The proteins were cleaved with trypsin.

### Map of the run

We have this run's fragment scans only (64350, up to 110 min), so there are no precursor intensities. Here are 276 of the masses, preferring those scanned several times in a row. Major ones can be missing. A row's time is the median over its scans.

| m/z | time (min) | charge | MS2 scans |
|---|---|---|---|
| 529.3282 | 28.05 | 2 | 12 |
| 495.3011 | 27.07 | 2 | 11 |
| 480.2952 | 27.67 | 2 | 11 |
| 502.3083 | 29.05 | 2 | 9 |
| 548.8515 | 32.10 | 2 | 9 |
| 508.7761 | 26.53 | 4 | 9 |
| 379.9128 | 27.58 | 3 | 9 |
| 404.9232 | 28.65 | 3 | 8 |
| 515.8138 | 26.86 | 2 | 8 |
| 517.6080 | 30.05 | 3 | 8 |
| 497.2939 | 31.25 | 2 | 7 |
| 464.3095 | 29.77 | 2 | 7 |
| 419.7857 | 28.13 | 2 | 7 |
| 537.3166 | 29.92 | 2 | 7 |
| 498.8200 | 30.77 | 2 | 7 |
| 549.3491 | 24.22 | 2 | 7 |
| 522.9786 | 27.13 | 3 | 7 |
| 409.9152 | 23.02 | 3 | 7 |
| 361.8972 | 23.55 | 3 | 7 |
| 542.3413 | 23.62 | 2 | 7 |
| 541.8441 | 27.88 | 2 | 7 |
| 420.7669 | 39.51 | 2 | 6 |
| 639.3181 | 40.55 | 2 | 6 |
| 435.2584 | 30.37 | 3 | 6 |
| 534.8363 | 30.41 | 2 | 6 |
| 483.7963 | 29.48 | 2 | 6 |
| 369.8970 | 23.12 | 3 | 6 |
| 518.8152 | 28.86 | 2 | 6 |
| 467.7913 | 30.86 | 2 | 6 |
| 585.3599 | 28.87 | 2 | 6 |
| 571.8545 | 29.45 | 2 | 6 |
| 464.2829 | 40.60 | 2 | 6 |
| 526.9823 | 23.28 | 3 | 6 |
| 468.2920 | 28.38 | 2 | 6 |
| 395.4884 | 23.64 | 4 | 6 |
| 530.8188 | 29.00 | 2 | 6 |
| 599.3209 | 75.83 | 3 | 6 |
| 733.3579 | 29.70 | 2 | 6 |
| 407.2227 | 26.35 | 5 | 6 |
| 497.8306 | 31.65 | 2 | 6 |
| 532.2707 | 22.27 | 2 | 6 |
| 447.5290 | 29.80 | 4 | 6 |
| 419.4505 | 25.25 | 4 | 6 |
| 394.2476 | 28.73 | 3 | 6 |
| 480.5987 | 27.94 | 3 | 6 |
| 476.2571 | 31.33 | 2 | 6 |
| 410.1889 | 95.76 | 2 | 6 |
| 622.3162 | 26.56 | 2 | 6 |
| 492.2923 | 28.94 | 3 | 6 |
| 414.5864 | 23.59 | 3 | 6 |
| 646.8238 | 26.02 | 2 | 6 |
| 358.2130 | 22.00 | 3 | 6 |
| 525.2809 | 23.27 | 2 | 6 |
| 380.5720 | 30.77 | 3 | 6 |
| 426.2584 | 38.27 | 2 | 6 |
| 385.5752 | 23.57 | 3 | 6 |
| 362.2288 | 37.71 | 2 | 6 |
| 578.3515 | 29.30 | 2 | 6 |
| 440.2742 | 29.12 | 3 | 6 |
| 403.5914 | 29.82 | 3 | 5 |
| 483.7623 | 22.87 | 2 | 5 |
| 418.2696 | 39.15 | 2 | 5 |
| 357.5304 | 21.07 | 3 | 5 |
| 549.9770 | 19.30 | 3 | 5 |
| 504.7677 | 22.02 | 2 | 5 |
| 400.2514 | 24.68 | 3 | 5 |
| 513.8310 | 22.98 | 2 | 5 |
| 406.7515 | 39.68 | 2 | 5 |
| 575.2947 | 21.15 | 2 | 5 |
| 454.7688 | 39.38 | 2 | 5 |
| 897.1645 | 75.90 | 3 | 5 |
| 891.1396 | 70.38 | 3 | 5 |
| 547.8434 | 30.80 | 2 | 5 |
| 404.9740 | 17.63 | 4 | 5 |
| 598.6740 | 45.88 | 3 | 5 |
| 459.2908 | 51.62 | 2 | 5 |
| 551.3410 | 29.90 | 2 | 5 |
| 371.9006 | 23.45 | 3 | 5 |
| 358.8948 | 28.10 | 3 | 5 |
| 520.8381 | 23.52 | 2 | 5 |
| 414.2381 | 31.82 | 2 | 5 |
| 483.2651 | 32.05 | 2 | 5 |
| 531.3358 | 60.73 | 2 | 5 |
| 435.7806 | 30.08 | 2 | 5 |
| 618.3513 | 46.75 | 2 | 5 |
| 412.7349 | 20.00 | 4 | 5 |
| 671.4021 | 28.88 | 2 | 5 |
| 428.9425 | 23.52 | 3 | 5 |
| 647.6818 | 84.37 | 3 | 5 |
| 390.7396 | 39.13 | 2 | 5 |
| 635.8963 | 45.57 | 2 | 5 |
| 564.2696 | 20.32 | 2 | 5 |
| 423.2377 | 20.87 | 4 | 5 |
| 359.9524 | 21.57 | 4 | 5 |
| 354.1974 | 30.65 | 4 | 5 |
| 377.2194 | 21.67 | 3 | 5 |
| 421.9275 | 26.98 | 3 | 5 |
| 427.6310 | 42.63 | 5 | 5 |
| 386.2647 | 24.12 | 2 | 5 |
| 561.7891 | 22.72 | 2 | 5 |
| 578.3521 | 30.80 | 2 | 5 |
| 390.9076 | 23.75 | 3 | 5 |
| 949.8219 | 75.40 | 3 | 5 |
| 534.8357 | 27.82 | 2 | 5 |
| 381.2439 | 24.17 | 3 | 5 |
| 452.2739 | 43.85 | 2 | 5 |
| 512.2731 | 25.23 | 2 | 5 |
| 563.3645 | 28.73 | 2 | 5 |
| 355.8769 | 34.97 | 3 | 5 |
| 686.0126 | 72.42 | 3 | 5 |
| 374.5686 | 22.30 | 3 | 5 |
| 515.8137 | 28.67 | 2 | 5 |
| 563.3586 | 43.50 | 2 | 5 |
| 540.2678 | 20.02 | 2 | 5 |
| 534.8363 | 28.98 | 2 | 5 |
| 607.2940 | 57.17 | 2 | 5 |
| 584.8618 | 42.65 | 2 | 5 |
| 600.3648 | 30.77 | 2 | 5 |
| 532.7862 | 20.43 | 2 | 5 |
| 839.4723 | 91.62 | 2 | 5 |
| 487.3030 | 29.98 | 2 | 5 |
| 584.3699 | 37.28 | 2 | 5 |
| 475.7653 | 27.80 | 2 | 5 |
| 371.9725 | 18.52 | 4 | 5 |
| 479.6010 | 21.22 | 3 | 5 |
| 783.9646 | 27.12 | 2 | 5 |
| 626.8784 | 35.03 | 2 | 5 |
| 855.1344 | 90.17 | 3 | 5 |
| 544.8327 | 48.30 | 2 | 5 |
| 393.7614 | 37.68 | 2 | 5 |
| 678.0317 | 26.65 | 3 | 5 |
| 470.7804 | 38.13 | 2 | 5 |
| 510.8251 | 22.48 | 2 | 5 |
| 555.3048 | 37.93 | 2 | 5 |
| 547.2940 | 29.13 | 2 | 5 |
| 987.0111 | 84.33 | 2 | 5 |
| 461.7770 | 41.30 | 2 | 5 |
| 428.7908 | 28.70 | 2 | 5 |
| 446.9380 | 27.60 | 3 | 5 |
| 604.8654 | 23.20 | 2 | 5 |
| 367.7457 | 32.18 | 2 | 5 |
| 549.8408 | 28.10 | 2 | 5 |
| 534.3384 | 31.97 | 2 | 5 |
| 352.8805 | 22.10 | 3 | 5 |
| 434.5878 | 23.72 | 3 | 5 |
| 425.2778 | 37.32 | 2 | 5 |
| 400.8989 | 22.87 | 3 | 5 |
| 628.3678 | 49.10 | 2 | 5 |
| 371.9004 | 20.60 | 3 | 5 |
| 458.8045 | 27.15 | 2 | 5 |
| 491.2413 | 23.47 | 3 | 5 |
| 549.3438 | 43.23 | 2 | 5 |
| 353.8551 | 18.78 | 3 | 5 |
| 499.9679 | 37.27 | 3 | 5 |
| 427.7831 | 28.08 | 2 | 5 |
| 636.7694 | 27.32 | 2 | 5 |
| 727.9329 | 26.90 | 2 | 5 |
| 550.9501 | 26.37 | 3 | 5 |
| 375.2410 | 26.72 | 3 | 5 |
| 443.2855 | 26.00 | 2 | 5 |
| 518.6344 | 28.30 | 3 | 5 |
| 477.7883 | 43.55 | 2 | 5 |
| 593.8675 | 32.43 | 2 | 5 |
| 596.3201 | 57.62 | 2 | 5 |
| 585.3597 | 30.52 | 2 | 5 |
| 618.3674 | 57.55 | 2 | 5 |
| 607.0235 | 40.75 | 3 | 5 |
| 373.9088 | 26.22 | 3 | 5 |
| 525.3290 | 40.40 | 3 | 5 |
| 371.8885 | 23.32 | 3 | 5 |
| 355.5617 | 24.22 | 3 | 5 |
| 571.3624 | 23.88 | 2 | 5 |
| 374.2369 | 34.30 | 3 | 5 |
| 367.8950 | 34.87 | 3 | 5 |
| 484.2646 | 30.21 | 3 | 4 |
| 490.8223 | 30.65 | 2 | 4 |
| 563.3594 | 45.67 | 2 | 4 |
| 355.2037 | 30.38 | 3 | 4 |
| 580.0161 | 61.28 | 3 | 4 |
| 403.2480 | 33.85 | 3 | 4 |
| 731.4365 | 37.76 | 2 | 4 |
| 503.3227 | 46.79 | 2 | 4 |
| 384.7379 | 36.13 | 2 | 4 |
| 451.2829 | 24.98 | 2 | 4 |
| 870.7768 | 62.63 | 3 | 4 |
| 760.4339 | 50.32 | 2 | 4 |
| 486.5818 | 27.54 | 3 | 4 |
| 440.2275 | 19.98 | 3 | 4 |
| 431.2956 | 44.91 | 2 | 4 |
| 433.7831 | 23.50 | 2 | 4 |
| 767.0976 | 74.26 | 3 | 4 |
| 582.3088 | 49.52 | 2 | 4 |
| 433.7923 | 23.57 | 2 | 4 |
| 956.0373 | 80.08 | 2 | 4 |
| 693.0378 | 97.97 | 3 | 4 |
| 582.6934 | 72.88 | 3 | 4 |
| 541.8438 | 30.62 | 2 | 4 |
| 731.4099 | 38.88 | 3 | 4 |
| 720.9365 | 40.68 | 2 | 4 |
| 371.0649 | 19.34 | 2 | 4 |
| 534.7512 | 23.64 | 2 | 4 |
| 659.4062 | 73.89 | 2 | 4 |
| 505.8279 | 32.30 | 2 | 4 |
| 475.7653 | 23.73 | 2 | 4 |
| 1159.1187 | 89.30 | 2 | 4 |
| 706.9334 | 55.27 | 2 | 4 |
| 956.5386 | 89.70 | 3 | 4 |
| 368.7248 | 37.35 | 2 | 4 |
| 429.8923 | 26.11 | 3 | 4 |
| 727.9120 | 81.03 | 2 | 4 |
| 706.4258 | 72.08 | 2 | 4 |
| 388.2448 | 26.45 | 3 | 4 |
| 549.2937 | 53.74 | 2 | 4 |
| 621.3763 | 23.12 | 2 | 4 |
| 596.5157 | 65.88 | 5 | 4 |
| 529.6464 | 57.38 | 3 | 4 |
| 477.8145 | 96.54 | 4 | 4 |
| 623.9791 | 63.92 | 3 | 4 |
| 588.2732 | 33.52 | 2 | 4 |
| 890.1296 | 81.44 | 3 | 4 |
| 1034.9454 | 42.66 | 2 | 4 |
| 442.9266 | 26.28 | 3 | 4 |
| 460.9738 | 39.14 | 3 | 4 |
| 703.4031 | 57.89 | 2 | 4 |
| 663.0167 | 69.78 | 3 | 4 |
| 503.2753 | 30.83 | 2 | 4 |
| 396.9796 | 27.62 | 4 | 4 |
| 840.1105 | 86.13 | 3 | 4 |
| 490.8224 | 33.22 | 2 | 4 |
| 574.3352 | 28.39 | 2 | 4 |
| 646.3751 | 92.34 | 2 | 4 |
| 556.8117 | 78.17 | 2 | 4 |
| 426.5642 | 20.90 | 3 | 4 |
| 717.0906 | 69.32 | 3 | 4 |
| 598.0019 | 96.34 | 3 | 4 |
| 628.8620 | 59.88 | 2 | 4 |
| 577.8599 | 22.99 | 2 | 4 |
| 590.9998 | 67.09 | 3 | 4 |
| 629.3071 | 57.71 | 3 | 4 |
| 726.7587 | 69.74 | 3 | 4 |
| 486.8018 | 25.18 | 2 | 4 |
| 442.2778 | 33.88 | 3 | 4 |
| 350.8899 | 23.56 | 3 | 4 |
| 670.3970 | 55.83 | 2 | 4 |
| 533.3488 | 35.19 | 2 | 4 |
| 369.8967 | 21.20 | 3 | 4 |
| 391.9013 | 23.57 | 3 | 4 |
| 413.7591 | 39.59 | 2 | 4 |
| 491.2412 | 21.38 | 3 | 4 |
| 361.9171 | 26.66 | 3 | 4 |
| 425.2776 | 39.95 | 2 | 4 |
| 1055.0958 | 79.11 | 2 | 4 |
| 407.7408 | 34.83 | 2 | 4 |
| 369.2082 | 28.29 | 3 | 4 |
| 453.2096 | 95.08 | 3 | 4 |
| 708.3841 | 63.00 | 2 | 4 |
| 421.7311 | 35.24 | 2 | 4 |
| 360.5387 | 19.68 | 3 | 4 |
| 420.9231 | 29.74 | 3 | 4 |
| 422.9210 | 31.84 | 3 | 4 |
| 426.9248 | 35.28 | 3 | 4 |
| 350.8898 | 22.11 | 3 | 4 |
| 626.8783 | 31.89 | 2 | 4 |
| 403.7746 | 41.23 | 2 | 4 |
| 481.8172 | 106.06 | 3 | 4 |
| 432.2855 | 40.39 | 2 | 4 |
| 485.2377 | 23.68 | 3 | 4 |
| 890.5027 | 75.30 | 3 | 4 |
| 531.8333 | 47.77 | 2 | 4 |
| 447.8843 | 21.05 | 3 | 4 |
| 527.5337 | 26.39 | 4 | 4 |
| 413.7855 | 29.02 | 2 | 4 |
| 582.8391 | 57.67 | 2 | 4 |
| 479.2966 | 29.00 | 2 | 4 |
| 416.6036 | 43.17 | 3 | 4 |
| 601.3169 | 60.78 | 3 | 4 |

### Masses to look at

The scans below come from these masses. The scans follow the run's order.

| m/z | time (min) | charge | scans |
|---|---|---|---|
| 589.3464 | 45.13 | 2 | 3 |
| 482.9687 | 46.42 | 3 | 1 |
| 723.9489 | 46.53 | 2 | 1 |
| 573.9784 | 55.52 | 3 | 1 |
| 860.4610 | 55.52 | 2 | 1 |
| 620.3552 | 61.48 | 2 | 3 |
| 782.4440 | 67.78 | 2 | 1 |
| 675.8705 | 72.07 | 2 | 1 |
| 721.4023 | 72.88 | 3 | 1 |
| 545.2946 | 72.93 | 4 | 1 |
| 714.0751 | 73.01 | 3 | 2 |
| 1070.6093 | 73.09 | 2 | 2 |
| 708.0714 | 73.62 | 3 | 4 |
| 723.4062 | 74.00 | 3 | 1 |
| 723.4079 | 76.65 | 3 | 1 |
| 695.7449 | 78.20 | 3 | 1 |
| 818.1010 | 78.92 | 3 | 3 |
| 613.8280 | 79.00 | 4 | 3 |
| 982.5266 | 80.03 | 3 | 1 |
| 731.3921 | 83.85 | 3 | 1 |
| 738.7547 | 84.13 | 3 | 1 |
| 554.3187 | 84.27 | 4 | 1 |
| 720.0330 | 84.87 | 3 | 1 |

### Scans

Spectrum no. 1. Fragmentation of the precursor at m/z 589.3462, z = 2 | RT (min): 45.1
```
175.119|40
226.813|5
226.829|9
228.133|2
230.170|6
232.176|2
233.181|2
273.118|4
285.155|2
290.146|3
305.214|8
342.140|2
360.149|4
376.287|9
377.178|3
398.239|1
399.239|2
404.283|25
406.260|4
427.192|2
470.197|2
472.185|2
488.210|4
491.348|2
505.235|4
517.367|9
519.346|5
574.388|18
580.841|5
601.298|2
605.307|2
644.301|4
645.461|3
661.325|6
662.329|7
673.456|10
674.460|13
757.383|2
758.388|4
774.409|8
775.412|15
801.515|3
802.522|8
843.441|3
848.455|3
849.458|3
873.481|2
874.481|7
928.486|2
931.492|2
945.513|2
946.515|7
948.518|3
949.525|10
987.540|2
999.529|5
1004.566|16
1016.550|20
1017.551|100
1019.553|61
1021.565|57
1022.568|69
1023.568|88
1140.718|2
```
Call: [TMTpro]-VIGVQSDR
Confidence: confident, 99%
Annotation:
ion	m/z
y(1)	175.119
y(2)	290.146
y(3)	377.178
y(4)	505.235
y(6)	661.325
y(7)	774.409
b(1)	404.283
b(2)	517.367
b(3)	574.388
b(4)	673.456
b(5)	801.515
y(2)-NH3	273.118
y(3)-NH3	360.149
y(4)-NH3	488.210
y(6)-NH3	644.301
y(7)-NH3	757.383
a(1)	376.287
a(4)	645.461
internal GVQ	285.155
internal IGVQ	398.239
whole tag	305.214

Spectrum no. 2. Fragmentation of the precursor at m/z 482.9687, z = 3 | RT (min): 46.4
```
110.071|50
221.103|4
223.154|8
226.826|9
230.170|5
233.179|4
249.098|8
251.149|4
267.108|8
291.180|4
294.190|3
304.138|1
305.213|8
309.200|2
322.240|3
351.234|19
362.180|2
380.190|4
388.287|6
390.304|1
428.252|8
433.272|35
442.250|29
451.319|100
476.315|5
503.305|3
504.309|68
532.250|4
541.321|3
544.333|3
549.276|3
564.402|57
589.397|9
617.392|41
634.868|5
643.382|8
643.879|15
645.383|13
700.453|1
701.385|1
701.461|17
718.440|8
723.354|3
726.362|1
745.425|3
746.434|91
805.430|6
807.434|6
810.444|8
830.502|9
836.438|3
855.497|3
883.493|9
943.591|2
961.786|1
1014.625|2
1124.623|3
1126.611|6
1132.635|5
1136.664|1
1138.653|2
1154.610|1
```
Call: [TMTpro]-QAIEHIK[TMTpro]
Confidence: confident, 99%
Annotation:
ion	m/z
y(1)	451.319
y(2)	564.402
y(3)	701.461
y(3)++	351.234
y(4)	830.502
y(5)	943.591
y(6)	1014.625
b(1)	433.272
b(2)	504.309
b(3)	617.392
b(4)	746.434
b(5)	883.493
b(5)++	442.250
a(2)	476.315
a(3)	589.397
a(4)	718.440
a(5)	855.497
internal HI-CO	223.154
internal EH-H2O	249.098
internal HI	251.149
internal EH	267.108
internal IEH-H2O	362.180
internal IEH	380.190
imm H	110.071
whole tag	305.213

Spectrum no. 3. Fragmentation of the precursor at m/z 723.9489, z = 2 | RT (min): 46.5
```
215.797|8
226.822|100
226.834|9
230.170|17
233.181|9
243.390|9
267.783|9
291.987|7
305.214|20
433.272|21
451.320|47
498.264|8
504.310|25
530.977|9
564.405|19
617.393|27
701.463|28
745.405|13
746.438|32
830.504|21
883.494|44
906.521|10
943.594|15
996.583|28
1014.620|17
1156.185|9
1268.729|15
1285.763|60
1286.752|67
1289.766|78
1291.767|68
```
Same neutral mass as scan 2, at another charge and at about the same time. The peaks in common include scan 2's b(4), b(5), y(1), y(2), y(3), y(4), y(5) and y(6).
Call: [TMTpro]-QAIEHIK[TMTpro]
Confidence: confident, 99%
Annotation:
ion	m/z
y(1)	451.320
y(2)	564.405
y(3)	701.463
y(4)	830.504
y(5)	943.594
y(6)	1014.620
b(1)	433.272
b(2)	504.310
b(3)	617.393
b(4)	746.438
b(5)	883.494
b(6)	996.583
whole tag	305.214

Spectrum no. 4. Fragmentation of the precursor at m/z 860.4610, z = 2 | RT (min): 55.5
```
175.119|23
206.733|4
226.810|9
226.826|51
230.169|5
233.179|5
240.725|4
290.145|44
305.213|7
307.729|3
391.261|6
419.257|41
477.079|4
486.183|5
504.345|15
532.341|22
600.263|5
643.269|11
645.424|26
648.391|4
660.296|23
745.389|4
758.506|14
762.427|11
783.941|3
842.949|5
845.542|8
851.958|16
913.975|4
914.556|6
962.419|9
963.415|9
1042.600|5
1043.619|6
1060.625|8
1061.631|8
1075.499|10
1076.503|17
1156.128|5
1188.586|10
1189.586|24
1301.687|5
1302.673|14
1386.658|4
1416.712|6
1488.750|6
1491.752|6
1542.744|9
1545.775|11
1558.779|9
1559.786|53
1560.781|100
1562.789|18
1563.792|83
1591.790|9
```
Call: [TMTpro]-NIILSSQPGTDDR
Confidence: confident, 99%
Annotation:
ion	m/z
y(1)	175.119
y(2)	290.145
y(6)	660.296
y(9)	962.419
y(10)	1075.499
y(11)	1188.586
b(1)	419.257
b(2)	532.341
b(3)	645.424
b(4)	758.506
b(5)	845.542
b(7)	1060.625
y(6)-NH3	643.269
b(6)-H2O	914.556
a(1)	391.261
a(2)	504.345
prec-NH3++	851.958
internal PGTDD	486.183
whole tag	305.213
y(9) M+1	963.415
b(7) M+1	1061.631

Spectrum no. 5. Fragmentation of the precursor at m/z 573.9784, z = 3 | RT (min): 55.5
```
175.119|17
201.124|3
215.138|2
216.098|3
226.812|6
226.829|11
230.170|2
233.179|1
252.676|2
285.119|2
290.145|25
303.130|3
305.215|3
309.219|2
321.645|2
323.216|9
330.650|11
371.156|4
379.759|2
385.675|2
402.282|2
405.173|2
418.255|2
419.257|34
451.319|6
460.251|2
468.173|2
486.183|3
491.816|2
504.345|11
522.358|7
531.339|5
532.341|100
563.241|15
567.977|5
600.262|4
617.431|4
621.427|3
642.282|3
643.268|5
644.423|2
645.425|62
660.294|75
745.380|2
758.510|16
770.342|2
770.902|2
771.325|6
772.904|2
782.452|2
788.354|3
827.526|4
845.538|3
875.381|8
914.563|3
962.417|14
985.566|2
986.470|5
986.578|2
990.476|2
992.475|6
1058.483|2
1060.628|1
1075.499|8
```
The same neutral mass as scan 4, in a different charge state and at about the same time. Shared peaks include scan 4's b(4), b(5), b(7), y(1), y(2), y(6), y(9) and y(10).
Call: [TMTpro]-NIILSSQPGTDDR
Confidence: confident, 99%
Annotation:
ion	m/z
y(1)	175.119
y(2)	290.145
y(3)	405.173
y(5)	563.241
y(6)	660.294
y(6)++	330.650
y(7)	788.354
y(8)	875.381
y(9)	962.417
y(10)	1075.499
b(1)	419.257
b(2)	532.341
b(3)	645.425
b(4)	758.510
b(5)	845.538
b(7)	1060.628
y(6)-H2O	642.282
y(6)-NH3	643.268
y(6)-H2O++	321.645
y(7)-H2O	770.342
y(7)-NH3	771.325
y(7)-H2O++	385.675
y(10)-NH3	1058.483
b(5)-H2O	827.526
b(6)-H2O	914.563
a(2)	504.345
a(3)	617.431
prec-H2O+++	567.977
internal LS	201.124
internal SQ	216.098
internal SSQ-H2O	285.119
internal SSQ	303.130
internal PGTD	371.156
internal PGTDD	486.183
whole tag	305.215

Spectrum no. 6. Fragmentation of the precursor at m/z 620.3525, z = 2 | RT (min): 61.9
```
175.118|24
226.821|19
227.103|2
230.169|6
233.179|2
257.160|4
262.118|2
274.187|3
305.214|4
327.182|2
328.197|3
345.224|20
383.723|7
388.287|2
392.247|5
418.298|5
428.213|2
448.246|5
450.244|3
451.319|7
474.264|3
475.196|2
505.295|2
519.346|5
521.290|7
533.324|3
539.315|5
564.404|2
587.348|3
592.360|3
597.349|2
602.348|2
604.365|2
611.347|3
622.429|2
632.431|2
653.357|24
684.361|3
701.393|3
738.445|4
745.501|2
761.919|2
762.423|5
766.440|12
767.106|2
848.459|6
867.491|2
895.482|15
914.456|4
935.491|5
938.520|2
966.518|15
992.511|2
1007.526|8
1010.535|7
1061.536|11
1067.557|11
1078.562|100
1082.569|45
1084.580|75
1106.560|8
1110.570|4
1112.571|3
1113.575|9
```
Call: [TMTpro]-SFNLEAVR
Confidence: confident, 99%
Annotation:
ion	m/z
y(1)	175.118
y(2)	274.187
y(3)	345.224
y(4)	474.264
y(5)	587.348
y(6)	701.393
y(7)	848.459
b(1)	392.247
b(2)	539.315
b(3)	653.357
b(4)	766.440
b(5)	895.482
b(6)	966.518
y(2)-NH3	257.160
y(3)-NH3	328.197
y(6)-NH3	684.361
a(4)	738.445
a(5)	867.491
a(6)	938.520
prec-H2O++	611.347
internal NLEA	428.213
whole tag	305.214

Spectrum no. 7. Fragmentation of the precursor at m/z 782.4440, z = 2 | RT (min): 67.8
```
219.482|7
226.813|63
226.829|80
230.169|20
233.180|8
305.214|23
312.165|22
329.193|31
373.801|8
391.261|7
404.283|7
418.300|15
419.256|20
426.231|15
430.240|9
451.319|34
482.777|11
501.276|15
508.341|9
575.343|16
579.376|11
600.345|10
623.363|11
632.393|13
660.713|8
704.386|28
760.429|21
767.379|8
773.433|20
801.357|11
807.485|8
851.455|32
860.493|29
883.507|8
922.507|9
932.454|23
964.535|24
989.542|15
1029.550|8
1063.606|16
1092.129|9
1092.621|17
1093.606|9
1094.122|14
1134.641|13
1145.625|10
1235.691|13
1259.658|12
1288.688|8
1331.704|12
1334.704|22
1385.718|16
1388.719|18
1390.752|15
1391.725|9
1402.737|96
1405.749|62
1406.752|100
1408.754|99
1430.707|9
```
Call: [TMTpro]-NGVEFIVATPGR
Confidence: confident, 99%
Annotation:
ion	m/z
y(3)	329.193
y(4)	430.240
y(5)	501.276
y(6)	600.345
y(8)	860.493
y(9)	989.542
y(11)	1145.625
b(1)	419.256
b(3)	575.343
b(4)	704.386
b(5)	851.455
b(6)	964.535
b(7)	1063.606
b(8)	1134.641
b(9)	1235.691
y(3)-NH3	312.165
a(1)	391.261
prec-H2O++	773.433
whole tag	305.214

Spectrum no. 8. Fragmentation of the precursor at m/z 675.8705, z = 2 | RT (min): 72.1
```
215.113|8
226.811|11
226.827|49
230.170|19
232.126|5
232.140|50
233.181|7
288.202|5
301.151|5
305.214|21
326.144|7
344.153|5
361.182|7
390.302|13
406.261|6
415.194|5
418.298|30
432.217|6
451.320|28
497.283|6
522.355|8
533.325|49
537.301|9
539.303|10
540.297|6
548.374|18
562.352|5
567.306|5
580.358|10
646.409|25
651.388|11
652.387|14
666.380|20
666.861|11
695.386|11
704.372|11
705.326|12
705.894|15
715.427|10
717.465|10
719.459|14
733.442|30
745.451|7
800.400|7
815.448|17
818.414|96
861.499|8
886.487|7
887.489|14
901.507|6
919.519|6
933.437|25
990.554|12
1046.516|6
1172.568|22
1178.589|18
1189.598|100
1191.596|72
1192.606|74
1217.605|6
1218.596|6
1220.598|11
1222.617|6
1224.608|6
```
Call: [TMTpro]-IDISWAEGR
Confidence: confident, 99%
Annotation:
ion	m/z
y(2)	232.140
y(3)	361.182
y(4)	432.217
y(6)	705.326
y(7)	818.414
y(8)	933.437
b(1)	418.298
b(2)	533.325
b(3)	646.409
b(4)	733.442
b(5)	919.519
b(6)	990.554
y(2)-NH3	215.113
y(3)-NH3	344.153
y(4)-NH3	415.194
y(7)-H2O	800.400
b(4)-H2O	715.427
b(5)-H2O	901.507
a(1)	390.302
prec-H2O++	666.861
whole tag	305.214

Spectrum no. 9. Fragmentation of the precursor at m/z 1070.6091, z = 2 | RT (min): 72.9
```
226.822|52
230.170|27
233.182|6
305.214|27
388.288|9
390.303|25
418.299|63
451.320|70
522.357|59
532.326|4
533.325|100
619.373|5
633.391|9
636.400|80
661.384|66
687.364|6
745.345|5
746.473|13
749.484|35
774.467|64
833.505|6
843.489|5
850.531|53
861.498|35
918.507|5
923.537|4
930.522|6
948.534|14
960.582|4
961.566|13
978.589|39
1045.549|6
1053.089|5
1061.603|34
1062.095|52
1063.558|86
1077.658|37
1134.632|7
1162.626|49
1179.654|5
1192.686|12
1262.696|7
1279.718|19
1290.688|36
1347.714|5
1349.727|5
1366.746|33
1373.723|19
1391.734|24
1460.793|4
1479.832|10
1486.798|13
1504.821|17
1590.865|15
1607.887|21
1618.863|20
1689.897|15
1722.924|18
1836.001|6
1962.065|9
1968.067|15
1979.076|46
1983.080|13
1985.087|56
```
Call: [TMTpro]-IDQLSSDVQTLNAK[TMTpro]
Confidence: confident, 99%
Annotation:
ion	m/z
y(1)	451.320
y(2)	522.357
y(3)	636.400
y(4)	749.484
y(5)	850.531
y(6)	978.589
y(7)	1077.658
y(8)	1192.686
y(9)	1279.718
y(10)	1366.746
y(11)	1479.832
y(12)	1607.887
y(13)	1722.924
b(1)	418.299
b(2)	533.325
b(3)	661.384
b(4)	774.467
b(5)	861.498
b(6)	948.534
b(7)	1063.558
b(8)	1162.626
b(9)	1290.688
b(10)	1391.734
b(11)	1504.821
b(12)	1618.863
b(13)	1689.897
y(3)-NH3	619.373
y(5)-NH3	833.505
y(6)-H2O	960.582
y(6)-NH3	961.566
y(9)-NH3	1262.696
y(10)-NH3	1349.727
y(12)-NH3	1590.865
b(5)-H2O	843.489
b(6)-H2O	930.522
b(7)-H2O	1045.549
b(10)-H2O	1373.723
b(11)-H2O	1486.798
a(1)	390.303
a(3)	633.391
a(4)	746.473
a(8)	1134.632
prec-H2O++	1061.603
prec-NH3++	1062.095
whole tag	305.214

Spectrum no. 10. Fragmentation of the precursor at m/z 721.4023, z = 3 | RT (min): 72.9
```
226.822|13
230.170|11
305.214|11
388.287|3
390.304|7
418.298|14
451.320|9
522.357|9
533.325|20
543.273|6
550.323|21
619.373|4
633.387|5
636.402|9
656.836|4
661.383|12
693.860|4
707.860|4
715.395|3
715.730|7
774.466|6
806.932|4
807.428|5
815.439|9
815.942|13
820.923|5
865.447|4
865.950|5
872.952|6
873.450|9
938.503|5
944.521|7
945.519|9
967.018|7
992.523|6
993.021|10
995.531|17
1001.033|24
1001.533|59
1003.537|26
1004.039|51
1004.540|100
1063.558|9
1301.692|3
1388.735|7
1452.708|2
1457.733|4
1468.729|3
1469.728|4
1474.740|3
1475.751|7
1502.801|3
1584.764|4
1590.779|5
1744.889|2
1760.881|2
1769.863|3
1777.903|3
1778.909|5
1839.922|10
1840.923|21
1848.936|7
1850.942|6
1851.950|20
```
Call: unidentified

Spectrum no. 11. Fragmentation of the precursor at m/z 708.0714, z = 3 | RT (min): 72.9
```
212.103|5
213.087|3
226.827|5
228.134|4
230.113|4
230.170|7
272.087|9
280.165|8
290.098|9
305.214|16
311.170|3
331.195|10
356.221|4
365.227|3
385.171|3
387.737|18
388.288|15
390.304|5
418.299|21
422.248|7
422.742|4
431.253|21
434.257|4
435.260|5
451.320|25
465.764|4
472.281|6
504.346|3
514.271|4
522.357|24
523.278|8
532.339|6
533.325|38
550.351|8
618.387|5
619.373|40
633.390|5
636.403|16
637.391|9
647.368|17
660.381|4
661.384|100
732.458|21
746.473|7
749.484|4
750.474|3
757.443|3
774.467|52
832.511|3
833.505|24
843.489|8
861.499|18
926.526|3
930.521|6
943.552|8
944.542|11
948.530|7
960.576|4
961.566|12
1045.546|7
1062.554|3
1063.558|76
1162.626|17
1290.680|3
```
Call: not identified

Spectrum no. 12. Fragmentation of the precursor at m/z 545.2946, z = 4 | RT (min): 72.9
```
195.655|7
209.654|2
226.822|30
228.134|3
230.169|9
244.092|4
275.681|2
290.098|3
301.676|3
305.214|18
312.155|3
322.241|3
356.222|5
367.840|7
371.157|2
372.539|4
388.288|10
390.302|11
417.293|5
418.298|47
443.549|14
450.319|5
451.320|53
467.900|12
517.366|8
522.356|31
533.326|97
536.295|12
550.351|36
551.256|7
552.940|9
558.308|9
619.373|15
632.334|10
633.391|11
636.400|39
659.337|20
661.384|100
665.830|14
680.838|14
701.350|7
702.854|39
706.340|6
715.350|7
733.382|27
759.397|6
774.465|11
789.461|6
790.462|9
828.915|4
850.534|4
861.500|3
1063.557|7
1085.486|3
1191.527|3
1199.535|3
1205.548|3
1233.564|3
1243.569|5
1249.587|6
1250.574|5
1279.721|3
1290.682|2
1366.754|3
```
Call: unidentified

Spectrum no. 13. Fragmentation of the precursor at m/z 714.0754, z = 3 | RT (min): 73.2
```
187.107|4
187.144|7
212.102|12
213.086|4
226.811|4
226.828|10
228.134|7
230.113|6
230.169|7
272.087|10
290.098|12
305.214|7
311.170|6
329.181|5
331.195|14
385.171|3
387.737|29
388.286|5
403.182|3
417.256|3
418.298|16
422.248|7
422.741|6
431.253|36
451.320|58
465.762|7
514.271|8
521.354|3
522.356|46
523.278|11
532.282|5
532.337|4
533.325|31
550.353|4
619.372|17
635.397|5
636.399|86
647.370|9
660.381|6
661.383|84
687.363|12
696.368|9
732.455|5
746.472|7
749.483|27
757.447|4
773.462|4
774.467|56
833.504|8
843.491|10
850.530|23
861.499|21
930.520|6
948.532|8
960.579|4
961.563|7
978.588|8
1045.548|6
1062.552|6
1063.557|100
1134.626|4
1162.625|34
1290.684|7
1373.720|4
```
Same neutral mass as scan 9, in a different charge state and at about the same time. Shared peaks include scan 9's b(8), b(9), y(1), y(2), y(3), y(4), y(5) and y(6).
Call: [TMTpro]-IDQLSSDVQTLNAK[TMTpro]
Confidence: confident, 99%
Annotation:
ion	m/z
y(1)	451.320
y(2)	522.356
y(3)	636.399
y(4)	749.483
y(5)	850.530
y(6)	978.588
b(1)	418.298
b(2)	533.325
b(3)	661.383
b(4)	774.467
b(5)	861.499
b(6)	948.532
b(7)	1063.557
b(8)	1162.625
b(9)	1290.684
y(3)-NH3	619.372
y(4)-NH3	732.455
y(5)-NH3	833.504
y(5)-NH3++	417.256
y(6)-H2O	960.579
y(6)-NH3	961.563
b(4)-NH3	757.447
b(5)-H2O	843.491
b(6)-H2O	930.520
b(7)-H2O	1045.548
b(10)-H2O	1373.720
a(4)	746.472
a(8)	1134.626
internal QT-H2O	212.102
internal VQ	228.134
internal QT	230.113
internal SSD-H2O	272.087
internal SSD	290.098
internal QLS-H2O	311.170
internal QLS	329.181
internal LSSD	403.182
whole tag	305.214

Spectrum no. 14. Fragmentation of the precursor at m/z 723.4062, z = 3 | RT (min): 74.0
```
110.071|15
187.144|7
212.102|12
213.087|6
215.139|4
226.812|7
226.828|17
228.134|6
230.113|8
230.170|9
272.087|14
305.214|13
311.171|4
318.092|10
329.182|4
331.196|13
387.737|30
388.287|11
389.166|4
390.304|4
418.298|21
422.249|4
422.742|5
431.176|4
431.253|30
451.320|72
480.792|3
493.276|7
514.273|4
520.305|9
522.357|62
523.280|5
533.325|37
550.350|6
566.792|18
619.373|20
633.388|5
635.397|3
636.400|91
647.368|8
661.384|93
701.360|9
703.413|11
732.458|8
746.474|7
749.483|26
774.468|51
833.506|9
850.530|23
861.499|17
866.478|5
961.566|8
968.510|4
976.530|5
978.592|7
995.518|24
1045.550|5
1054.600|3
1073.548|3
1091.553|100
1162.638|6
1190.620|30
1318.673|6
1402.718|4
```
Against scan 13, this peptide measures about 27.99 Da heavier. Recurring here: scan 13's b(4), b(5), y(1), y(2), y(3), y(4), y(5) and y(6). Shifted by that mass: that scan's b(6) to 976.530, b(7) to 1091.553, b(8) to 1190.620, b(9) to 1318.673.
Call: [TMTpro]-IDQLSS[Formyl]DVQTLNAK[TMTpro]
Confidence: fairly confident, 90%
Annotation:
ion	m/z
y(1)	451.320
y(2)	522.357
y(3)	636.400
y(4)	749.483
y(5)	850.530
y(6)	978.592
b(1)	418.298
b(2)	533.325
b(3)	661.384
b(4)	774.468
b(5)	861.499
b(6)	976.530
b(7)	1091.553
b(8)	1190.620
b(9)	1318.673
y(3)-NH3	619.373
y(4)-NH3	732.458
y(5)-NH3	833.506
y(6)-NH3	961.566
y(6)-H2O++	480.792
b(7)-H2O	1073.548
a(1)	390.304
a(3)	633.388
a(4)	746.474
internal TL-CO	187.144
internal QT-H2O	212.102
internal TL	215.139
internal VQ	228.134
internal QT	230.113
internal QLS-H2O	311.171
internal SS[Formyl]D	318.092
internal QLS	329.182
internal LSS[Formyl]D	431.176
whole tag	305.214

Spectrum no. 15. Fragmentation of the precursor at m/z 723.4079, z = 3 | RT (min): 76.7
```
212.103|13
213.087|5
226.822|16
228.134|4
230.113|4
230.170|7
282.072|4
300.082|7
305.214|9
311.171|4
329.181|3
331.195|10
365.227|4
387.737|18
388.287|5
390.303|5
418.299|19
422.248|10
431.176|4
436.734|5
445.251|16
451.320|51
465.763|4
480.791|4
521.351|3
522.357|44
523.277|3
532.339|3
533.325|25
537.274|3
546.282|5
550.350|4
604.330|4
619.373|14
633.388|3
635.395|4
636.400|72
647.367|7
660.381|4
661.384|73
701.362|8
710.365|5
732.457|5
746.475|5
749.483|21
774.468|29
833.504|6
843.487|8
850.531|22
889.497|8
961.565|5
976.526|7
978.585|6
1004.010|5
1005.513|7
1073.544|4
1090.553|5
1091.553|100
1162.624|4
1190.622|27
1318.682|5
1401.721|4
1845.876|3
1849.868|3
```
The same precursor as scan 14, but 3 min later. A modification may sit on another residue here, which would move the fragments between the two sites. The peaks in common include that scan's b(8), b(9), y(1), y(2), y(3), y(4), y(5) and y(6).
Call: [TMTpro]-IDQLS[Formyl]SDVQTLNAK[TMTpro]
Confidence: fairly confident, 85%
Runners-up: [TMTpro]-IDQLSS[Formyl]DVQTLNAK[TMTpro] (doubtful, 5%)
Positional isomers that this scan does not fully resolve.
Annotation (first sequence):
ion	m/z
y(1)	451.320
y(2)	522.357
y(3)	636.400
y(4)	749.483
y(5)	850.531
y(6)	978.585
b(1)	418.299
b(2)	533.325
b(3)	661.384
b(4)	774.468
b(5)	889.497
b(6)	976.526
b(7)	1091.553
b(8)	1190.622
b(9)	1318.682
y(3)-NH3	619.373
y(4)-NH3	732.457
y(5)-NH3	833.504
y(6)-NH3	961.565
y(6)-H2O++	480.791
b(7)-H2O	1073.544
b(10)-H2O	1401.721
a(1)	390.303
a(3)	633.388
a(4)	746.475
a(8)	1162.624
internal QT-H2O	212.103
internal VQ	228.134
internal QT	230.113
internal VQT-H2O	311.171
internal VQT	329.181
internal LS[Formyl]SD	431.176
whole tag	305.214

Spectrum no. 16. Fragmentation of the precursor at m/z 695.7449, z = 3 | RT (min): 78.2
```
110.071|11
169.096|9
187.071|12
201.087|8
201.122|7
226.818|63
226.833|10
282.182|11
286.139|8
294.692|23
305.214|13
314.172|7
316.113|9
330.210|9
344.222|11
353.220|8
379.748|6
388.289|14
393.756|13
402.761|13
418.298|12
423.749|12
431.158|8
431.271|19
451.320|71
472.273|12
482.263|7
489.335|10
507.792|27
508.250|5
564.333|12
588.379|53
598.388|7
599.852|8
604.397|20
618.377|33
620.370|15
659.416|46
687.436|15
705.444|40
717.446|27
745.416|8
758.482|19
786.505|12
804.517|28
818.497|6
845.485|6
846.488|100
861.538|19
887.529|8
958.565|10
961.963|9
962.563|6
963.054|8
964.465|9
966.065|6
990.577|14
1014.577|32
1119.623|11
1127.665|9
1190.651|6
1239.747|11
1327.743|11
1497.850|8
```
Call: [TMTpro]-LAEVEPALAEVAHK[TMTpro]
Confidence: confident, 99%
Annotation:
ion	m/z
y(1)	451.320
y(2)	588.379
y(2)++	294.692
y(3)	659.416
y(3)++	330.210
y(4)	758.482
y(4)++	379.748
y(5)	887.529
y(6)	958.565
y(9)	1239.747
y(9)++	620.370
b(1)	418.298
b(2)	489.335
b(3)	618.377
b(4)	717.446
b(5)	846.488
b(7)	1014.577
b(8)	1127.665
b(10)	1327.743
b(12)	1497.850
a(5)	818.497
internal PA	169.096
internal AE	201.087
internal PAL	282.182
internal LAE	314.172
internal PALA	353.220
internal PALAE	482.263
imm H	110.071
whole tag	305.214

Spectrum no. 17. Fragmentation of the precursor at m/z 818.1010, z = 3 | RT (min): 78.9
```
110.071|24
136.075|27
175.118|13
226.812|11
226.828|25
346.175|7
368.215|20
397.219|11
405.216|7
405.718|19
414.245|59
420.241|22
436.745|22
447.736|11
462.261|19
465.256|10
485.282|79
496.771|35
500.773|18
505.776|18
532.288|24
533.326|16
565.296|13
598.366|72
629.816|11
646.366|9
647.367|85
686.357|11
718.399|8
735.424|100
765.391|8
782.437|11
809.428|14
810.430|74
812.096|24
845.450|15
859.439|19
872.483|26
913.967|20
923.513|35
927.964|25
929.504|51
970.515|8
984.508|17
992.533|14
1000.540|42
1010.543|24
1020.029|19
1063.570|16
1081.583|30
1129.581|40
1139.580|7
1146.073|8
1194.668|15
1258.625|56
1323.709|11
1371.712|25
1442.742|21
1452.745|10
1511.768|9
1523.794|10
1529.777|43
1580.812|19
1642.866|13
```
Call: [TMTpro]-DINYLSALEEAGHHIAPAAR
Confidence: confident, 99%
Annotation:
ion	m/z
y(1)	175.118
y(4)	414.245
y(5)	485.282
y(6)	598.366
y(7)	735.424
y(7)++	368.215
y(8)	872.483
y(8)++	436.745
y(9)	929.504
y(9)++	465.256
y(10)	1000.540
y(10)++	500.773
y(11)	1129.581
y(11)++	565.296
y(12)	1258.625
y(12)++	629.816
y(13)	1371.712
y(13)++	686.357
y(14)	1442.742
y(15)	1529.777
y(15)++	765.391
y(16)	1642.866
b(1)	420.241
b(2)	533.326
b(3)	647.367
b(4)	810.430
b(5)	923.513
b(6)	1010.543
b(7)	1081.583
b(8)	1194.668
b(9)	1323.709
b(10)	1452.745
b(11)	1523.794
b(12)	1580.812
b(13)++	859.439
b(14)++	927.964
b(15)++	984.508
b(16)++	1020.029
b(19)++	1139.580
y(4)-NH3	397.219
y(7)-NH3	718.399
y(15)-H2O	1511.768
b(6)-H2O	992.533
b(7)-H2O	1063.570
a(4)	782.437
prec-H2O+++	812.096
imm H	110.071
imm Y	136.075

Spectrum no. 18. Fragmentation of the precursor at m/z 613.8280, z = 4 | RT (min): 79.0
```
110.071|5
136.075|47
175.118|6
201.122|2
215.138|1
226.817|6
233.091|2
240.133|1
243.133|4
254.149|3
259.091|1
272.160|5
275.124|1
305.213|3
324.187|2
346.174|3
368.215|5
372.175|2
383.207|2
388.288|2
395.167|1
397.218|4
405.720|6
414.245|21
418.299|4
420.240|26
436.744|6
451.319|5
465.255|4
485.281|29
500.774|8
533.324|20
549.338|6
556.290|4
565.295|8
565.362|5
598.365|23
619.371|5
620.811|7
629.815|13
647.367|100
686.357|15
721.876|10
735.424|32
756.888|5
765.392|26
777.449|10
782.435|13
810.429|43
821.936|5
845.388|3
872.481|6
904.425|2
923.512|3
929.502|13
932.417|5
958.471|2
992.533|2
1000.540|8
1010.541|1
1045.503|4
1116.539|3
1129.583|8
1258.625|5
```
The same neutral mass as scan 17, at another charge and at about the same time. The peaks in common include scan 17's y(10), y(10)++, y(11), y(11)++, y(12), y(12)++, y(13)++ and y(15)++.
Call: [TMTpro]-DINYLSALEEAGHHIAPAAR
Confidence: confident, 99%
Annotation:
ion	m/z
y(1)	175.118
y(4)	414.245
y(5)	485.281
y(6)	598.365
y(7)	735.424
y(7)++	368.215
y(8)	872.481
y(8)++	436.744
y(9)	929.502
y(9)++	465.255
y(10)	1000.540
y(10)++	500.774
y(11)	1129.583
y(11)++	565.295
y(12)	1258.625
y(12)++	629.815
y(13)++	686.357
y(14)++	721.876
y(15)++	765.392
y(16)++	821.936
b(1)	420.240
b(2)	533.324
b(3)	647.367
b(4)	810.429
b(5)	923.512
b(6)	1010.541
y(4)-NH3	397.218
y(11)-H2O++	556.290
y(12)-H2O++	620.811
b(6)-H2O	992.533
a(3)	619.371
a(4)	782.435
internal LS	201.122
internal LE-CO	215.138
internal APA	240.133
internal LE	243.133
internal LSA-H2O	254.149
internal EE	259.091
internal LSA	272.160
internal HH	275.124
internal LEE	372.175
internal EAGH	395.167
imm H	110.071
imm Y	136.075
whole tag	305.213

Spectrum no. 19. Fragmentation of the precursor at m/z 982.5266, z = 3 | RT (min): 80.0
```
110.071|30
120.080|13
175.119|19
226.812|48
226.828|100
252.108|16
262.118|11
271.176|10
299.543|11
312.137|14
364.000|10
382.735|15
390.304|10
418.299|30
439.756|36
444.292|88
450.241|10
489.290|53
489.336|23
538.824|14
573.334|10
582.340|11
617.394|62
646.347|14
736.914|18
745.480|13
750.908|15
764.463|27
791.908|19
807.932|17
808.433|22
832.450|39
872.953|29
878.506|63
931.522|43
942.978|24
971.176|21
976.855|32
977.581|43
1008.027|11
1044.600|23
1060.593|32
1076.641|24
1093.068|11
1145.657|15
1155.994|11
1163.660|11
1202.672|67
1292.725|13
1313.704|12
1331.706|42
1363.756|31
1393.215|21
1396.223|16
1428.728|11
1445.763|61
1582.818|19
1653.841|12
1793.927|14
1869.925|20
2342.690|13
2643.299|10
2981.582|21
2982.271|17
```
Call: [TMTpro]-IAQFNVVSEAHNEGTIVSVSDGVIR
Confidence: confident, 99%
Annotation:
ion	m/z
y(1)	175.119
y(4)	444.292
y(6)	646.347
y(8)	832.450
y(9)	931.522
y(10)	1044.600
y(11)	1145.657
y(11)++	573.334
y(12)	1202.672
y(13)	1331.706
y(14)	1445.763
y(15)	1582.818
y(15)++	791.908
y(16)	1653.841
y(18)	1869.925
b(1)	418.299
b(2)	489.336
b(3)	617.394
b(4)	764.463
b(5)	878.506
b(6)	977.581
b(7)	1076.641
b(8)	1163.660
b(9)	1292.725
b(10)	1363.756
b(11)++	750.908
b(12)++	807.932
b(16)++	1008.027
y(2)-NH3	271.176
y(13)-H2O	1313.704
y(14)-NH3	1428.728
b(15)-NH3++	942.978
a(1)	390.304
prec-NH3+++	976.855
internal HN	252.108
internal FN	262.118
imm H	110.071
imm F	120.080
b(12)++ M+1	808.433

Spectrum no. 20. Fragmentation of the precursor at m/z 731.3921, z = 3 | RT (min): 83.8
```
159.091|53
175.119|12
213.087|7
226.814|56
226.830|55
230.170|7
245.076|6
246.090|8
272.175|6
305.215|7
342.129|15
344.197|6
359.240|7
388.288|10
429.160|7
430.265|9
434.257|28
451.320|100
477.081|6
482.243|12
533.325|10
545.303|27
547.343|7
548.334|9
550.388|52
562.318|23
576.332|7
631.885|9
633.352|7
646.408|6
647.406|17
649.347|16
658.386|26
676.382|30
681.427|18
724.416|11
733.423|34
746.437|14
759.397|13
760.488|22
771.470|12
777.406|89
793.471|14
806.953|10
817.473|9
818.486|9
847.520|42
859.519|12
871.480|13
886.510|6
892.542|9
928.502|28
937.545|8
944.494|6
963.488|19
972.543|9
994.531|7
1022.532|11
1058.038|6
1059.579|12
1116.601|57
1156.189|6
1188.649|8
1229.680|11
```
Call: [TMTpro]-EQSQWLGSSNLLGEALR
Confidence: confident, 99%
Annotation:
ion	m/z
y(1)	175.119
y(3)	359.240
y(5)	545.303
y(6)	658.386
y(7)	771.470
y(9)	972.543
y(10)	1059.579
y(11)	1116.601
y(12)	1229.680
b(1)	434.257
b(2)	562.318
b(3)	649.347
b(4)	777.406
b(5)	963.488
b(4)-H2O	759.397
imm W	159.091
whole tag	305.215

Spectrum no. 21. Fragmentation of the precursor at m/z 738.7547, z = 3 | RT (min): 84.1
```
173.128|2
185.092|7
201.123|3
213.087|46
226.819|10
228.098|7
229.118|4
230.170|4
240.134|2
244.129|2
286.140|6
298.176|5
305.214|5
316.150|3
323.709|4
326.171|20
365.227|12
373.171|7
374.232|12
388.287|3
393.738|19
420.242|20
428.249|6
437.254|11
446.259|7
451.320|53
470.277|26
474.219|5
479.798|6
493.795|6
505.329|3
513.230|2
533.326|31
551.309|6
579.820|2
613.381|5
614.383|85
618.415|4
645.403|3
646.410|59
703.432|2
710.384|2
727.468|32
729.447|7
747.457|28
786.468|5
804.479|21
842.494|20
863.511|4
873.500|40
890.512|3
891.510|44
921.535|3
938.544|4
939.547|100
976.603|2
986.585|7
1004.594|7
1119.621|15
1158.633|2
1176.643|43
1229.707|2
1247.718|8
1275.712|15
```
Call: [TMTpro]-DILTGSIDGVPDIYK[TMTpro]
Confidence: confident, 99%
Annotation:
ion	m/z
y(1)	451.320
y(2)	614.383
y(3)	727.468
y(4)	842.494
y(5)	939.547
y(5)++	470.277
b(1)	420.242
b(2)	533.326
b(3)	646.410
b(4)	747.457
b(5)	804.479
b(6)	891.510
b(7)	1004.594
b(8)	1119.621
b(9)	1176.643
b(10)	1275.712
y(5)-H2O	921.535
b(4)-H2O	729.447
b(5)-H2O	786.468
b(6)-H2O	873.500
b(7)-H2O	986.585
b(9)-H2O	1158.633
a(2)	505.329
a(3)	618.415
a(6)	863.511
a(7)	976.603
a(10)	1247.718
internal SI-CO	173.128
internal PD-CO	185.092
internal SI	201.123
internal PD	213.087
internal ID	229.118
internal IDG	286.140
internal SID	316.150
internal PDI	326.171
internal GSID	373.171
whole tag	305.214

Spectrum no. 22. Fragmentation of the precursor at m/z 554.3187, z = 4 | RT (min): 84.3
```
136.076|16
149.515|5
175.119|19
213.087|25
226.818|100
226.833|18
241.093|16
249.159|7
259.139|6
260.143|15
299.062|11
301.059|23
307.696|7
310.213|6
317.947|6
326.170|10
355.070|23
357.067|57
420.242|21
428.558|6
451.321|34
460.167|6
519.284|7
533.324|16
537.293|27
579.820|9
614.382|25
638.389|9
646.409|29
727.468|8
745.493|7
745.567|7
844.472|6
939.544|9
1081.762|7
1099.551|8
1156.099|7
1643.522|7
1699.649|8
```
The same neutral mass as scan 21, at another charge and at about the same time. The peaks in common include that scan's b(1), b(2), b(3), y(1), y(2), y(3) and y(5).
Call: [TMTpro]-DILTGSIDGVPDIYK[TMTpro]
Confidence: confident, 99%
Annotation:
ion	m/z
y(1)	451.321
y(2)	614.382
y(2)++	307.696
y(3)	727.468
y(5)	939.544
b(1)	420.242
b(2)	533.324
b(3)	646.409
internal PDI	326.170
imm Y	136.076

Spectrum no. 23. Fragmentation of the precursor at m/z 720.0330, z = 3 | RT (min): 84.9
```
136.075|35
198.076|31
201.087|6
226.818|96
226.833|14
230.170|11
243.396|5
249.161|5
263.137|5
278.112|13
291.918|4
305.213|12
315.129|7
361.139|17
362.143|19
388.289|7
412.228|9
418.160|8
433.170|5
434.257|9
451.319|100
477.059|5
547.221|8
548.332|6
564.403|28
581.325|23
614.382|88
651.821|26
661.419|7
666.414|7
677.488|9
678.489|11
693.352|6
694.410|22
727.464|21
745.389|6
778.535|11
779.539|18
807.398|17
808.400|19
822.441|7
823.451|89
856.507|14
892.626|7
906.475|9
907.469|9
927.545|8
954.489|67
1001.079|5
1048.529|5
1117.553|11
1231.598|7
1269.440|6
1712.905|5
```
Call: unassigned

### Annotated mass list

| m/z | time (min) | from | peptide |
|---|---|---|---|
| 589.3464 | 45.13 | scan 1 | [TMTpro]-VIGVQSDR |
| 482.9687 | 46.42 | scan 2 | [TMTpro]-QAIEHIK[TMTpro] |
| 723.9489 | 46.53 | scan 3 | [TMTpro]-QAIEHIK[TMTpro] |
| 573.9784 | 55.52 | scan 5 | [TMTpro]-NIILSSQPGTDDR |
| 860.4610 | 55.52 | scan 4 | [TMTpro]-NIILSSQPGTDDR |
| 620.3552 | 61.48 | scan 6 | [TMTpro]-SFNLEAVR |
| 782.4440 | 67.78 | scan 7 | [TMTpro]-NGVEFIVATPGR |
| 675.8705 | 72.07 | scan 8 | [TMTpro]-IDISWAEGR |
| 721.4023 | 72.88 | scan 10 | no label |
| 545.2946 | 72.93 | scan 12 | no label |
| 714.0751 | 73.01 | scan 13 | [TMTpro]-IDQLSSDVQTLNAK[TMTpro] |
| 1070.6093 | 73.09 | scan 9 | [TMTpro]-IDQLSSDVQTLNAK[TMTpro] |
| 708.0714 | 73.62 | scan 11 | no label |
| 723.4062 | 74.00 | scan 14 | [TMTpro]-IDQLSS[Formyl]DVQTLNAK[TMTpro] |
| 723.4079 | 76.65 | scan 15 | [TMTpro]-IDQLS[Formyl]SDVQTLNAK[TMTpro] (site uncertain) |
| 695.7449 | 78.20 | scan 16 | [TMTpro]-LAEVEPALAEVAHK[TMTpro] |
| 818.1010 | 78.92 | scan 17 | [TMTpro]-DINYLSALEEAGHHIAPAAR |
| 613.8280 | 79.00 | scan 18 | [TMTpro]-DINYLSALEEAGHHIAPAAR |
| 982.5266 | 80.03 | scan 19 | [TMTpro]-IAQFNVVSEAHNEGTIVSVSDGVIR |
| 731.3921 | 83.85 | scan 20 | [TMTpro]-EQSQWLGSSNLLGEALR |
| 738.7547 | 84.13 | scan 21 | [TMTpro]-DILTGSIDGVPDIYK[TMTpro] |
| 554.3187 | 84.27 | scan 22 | [TMTpro]-DILTGSIDGVPDIYK[TMTpro] |
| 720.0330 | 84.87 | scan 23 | no label |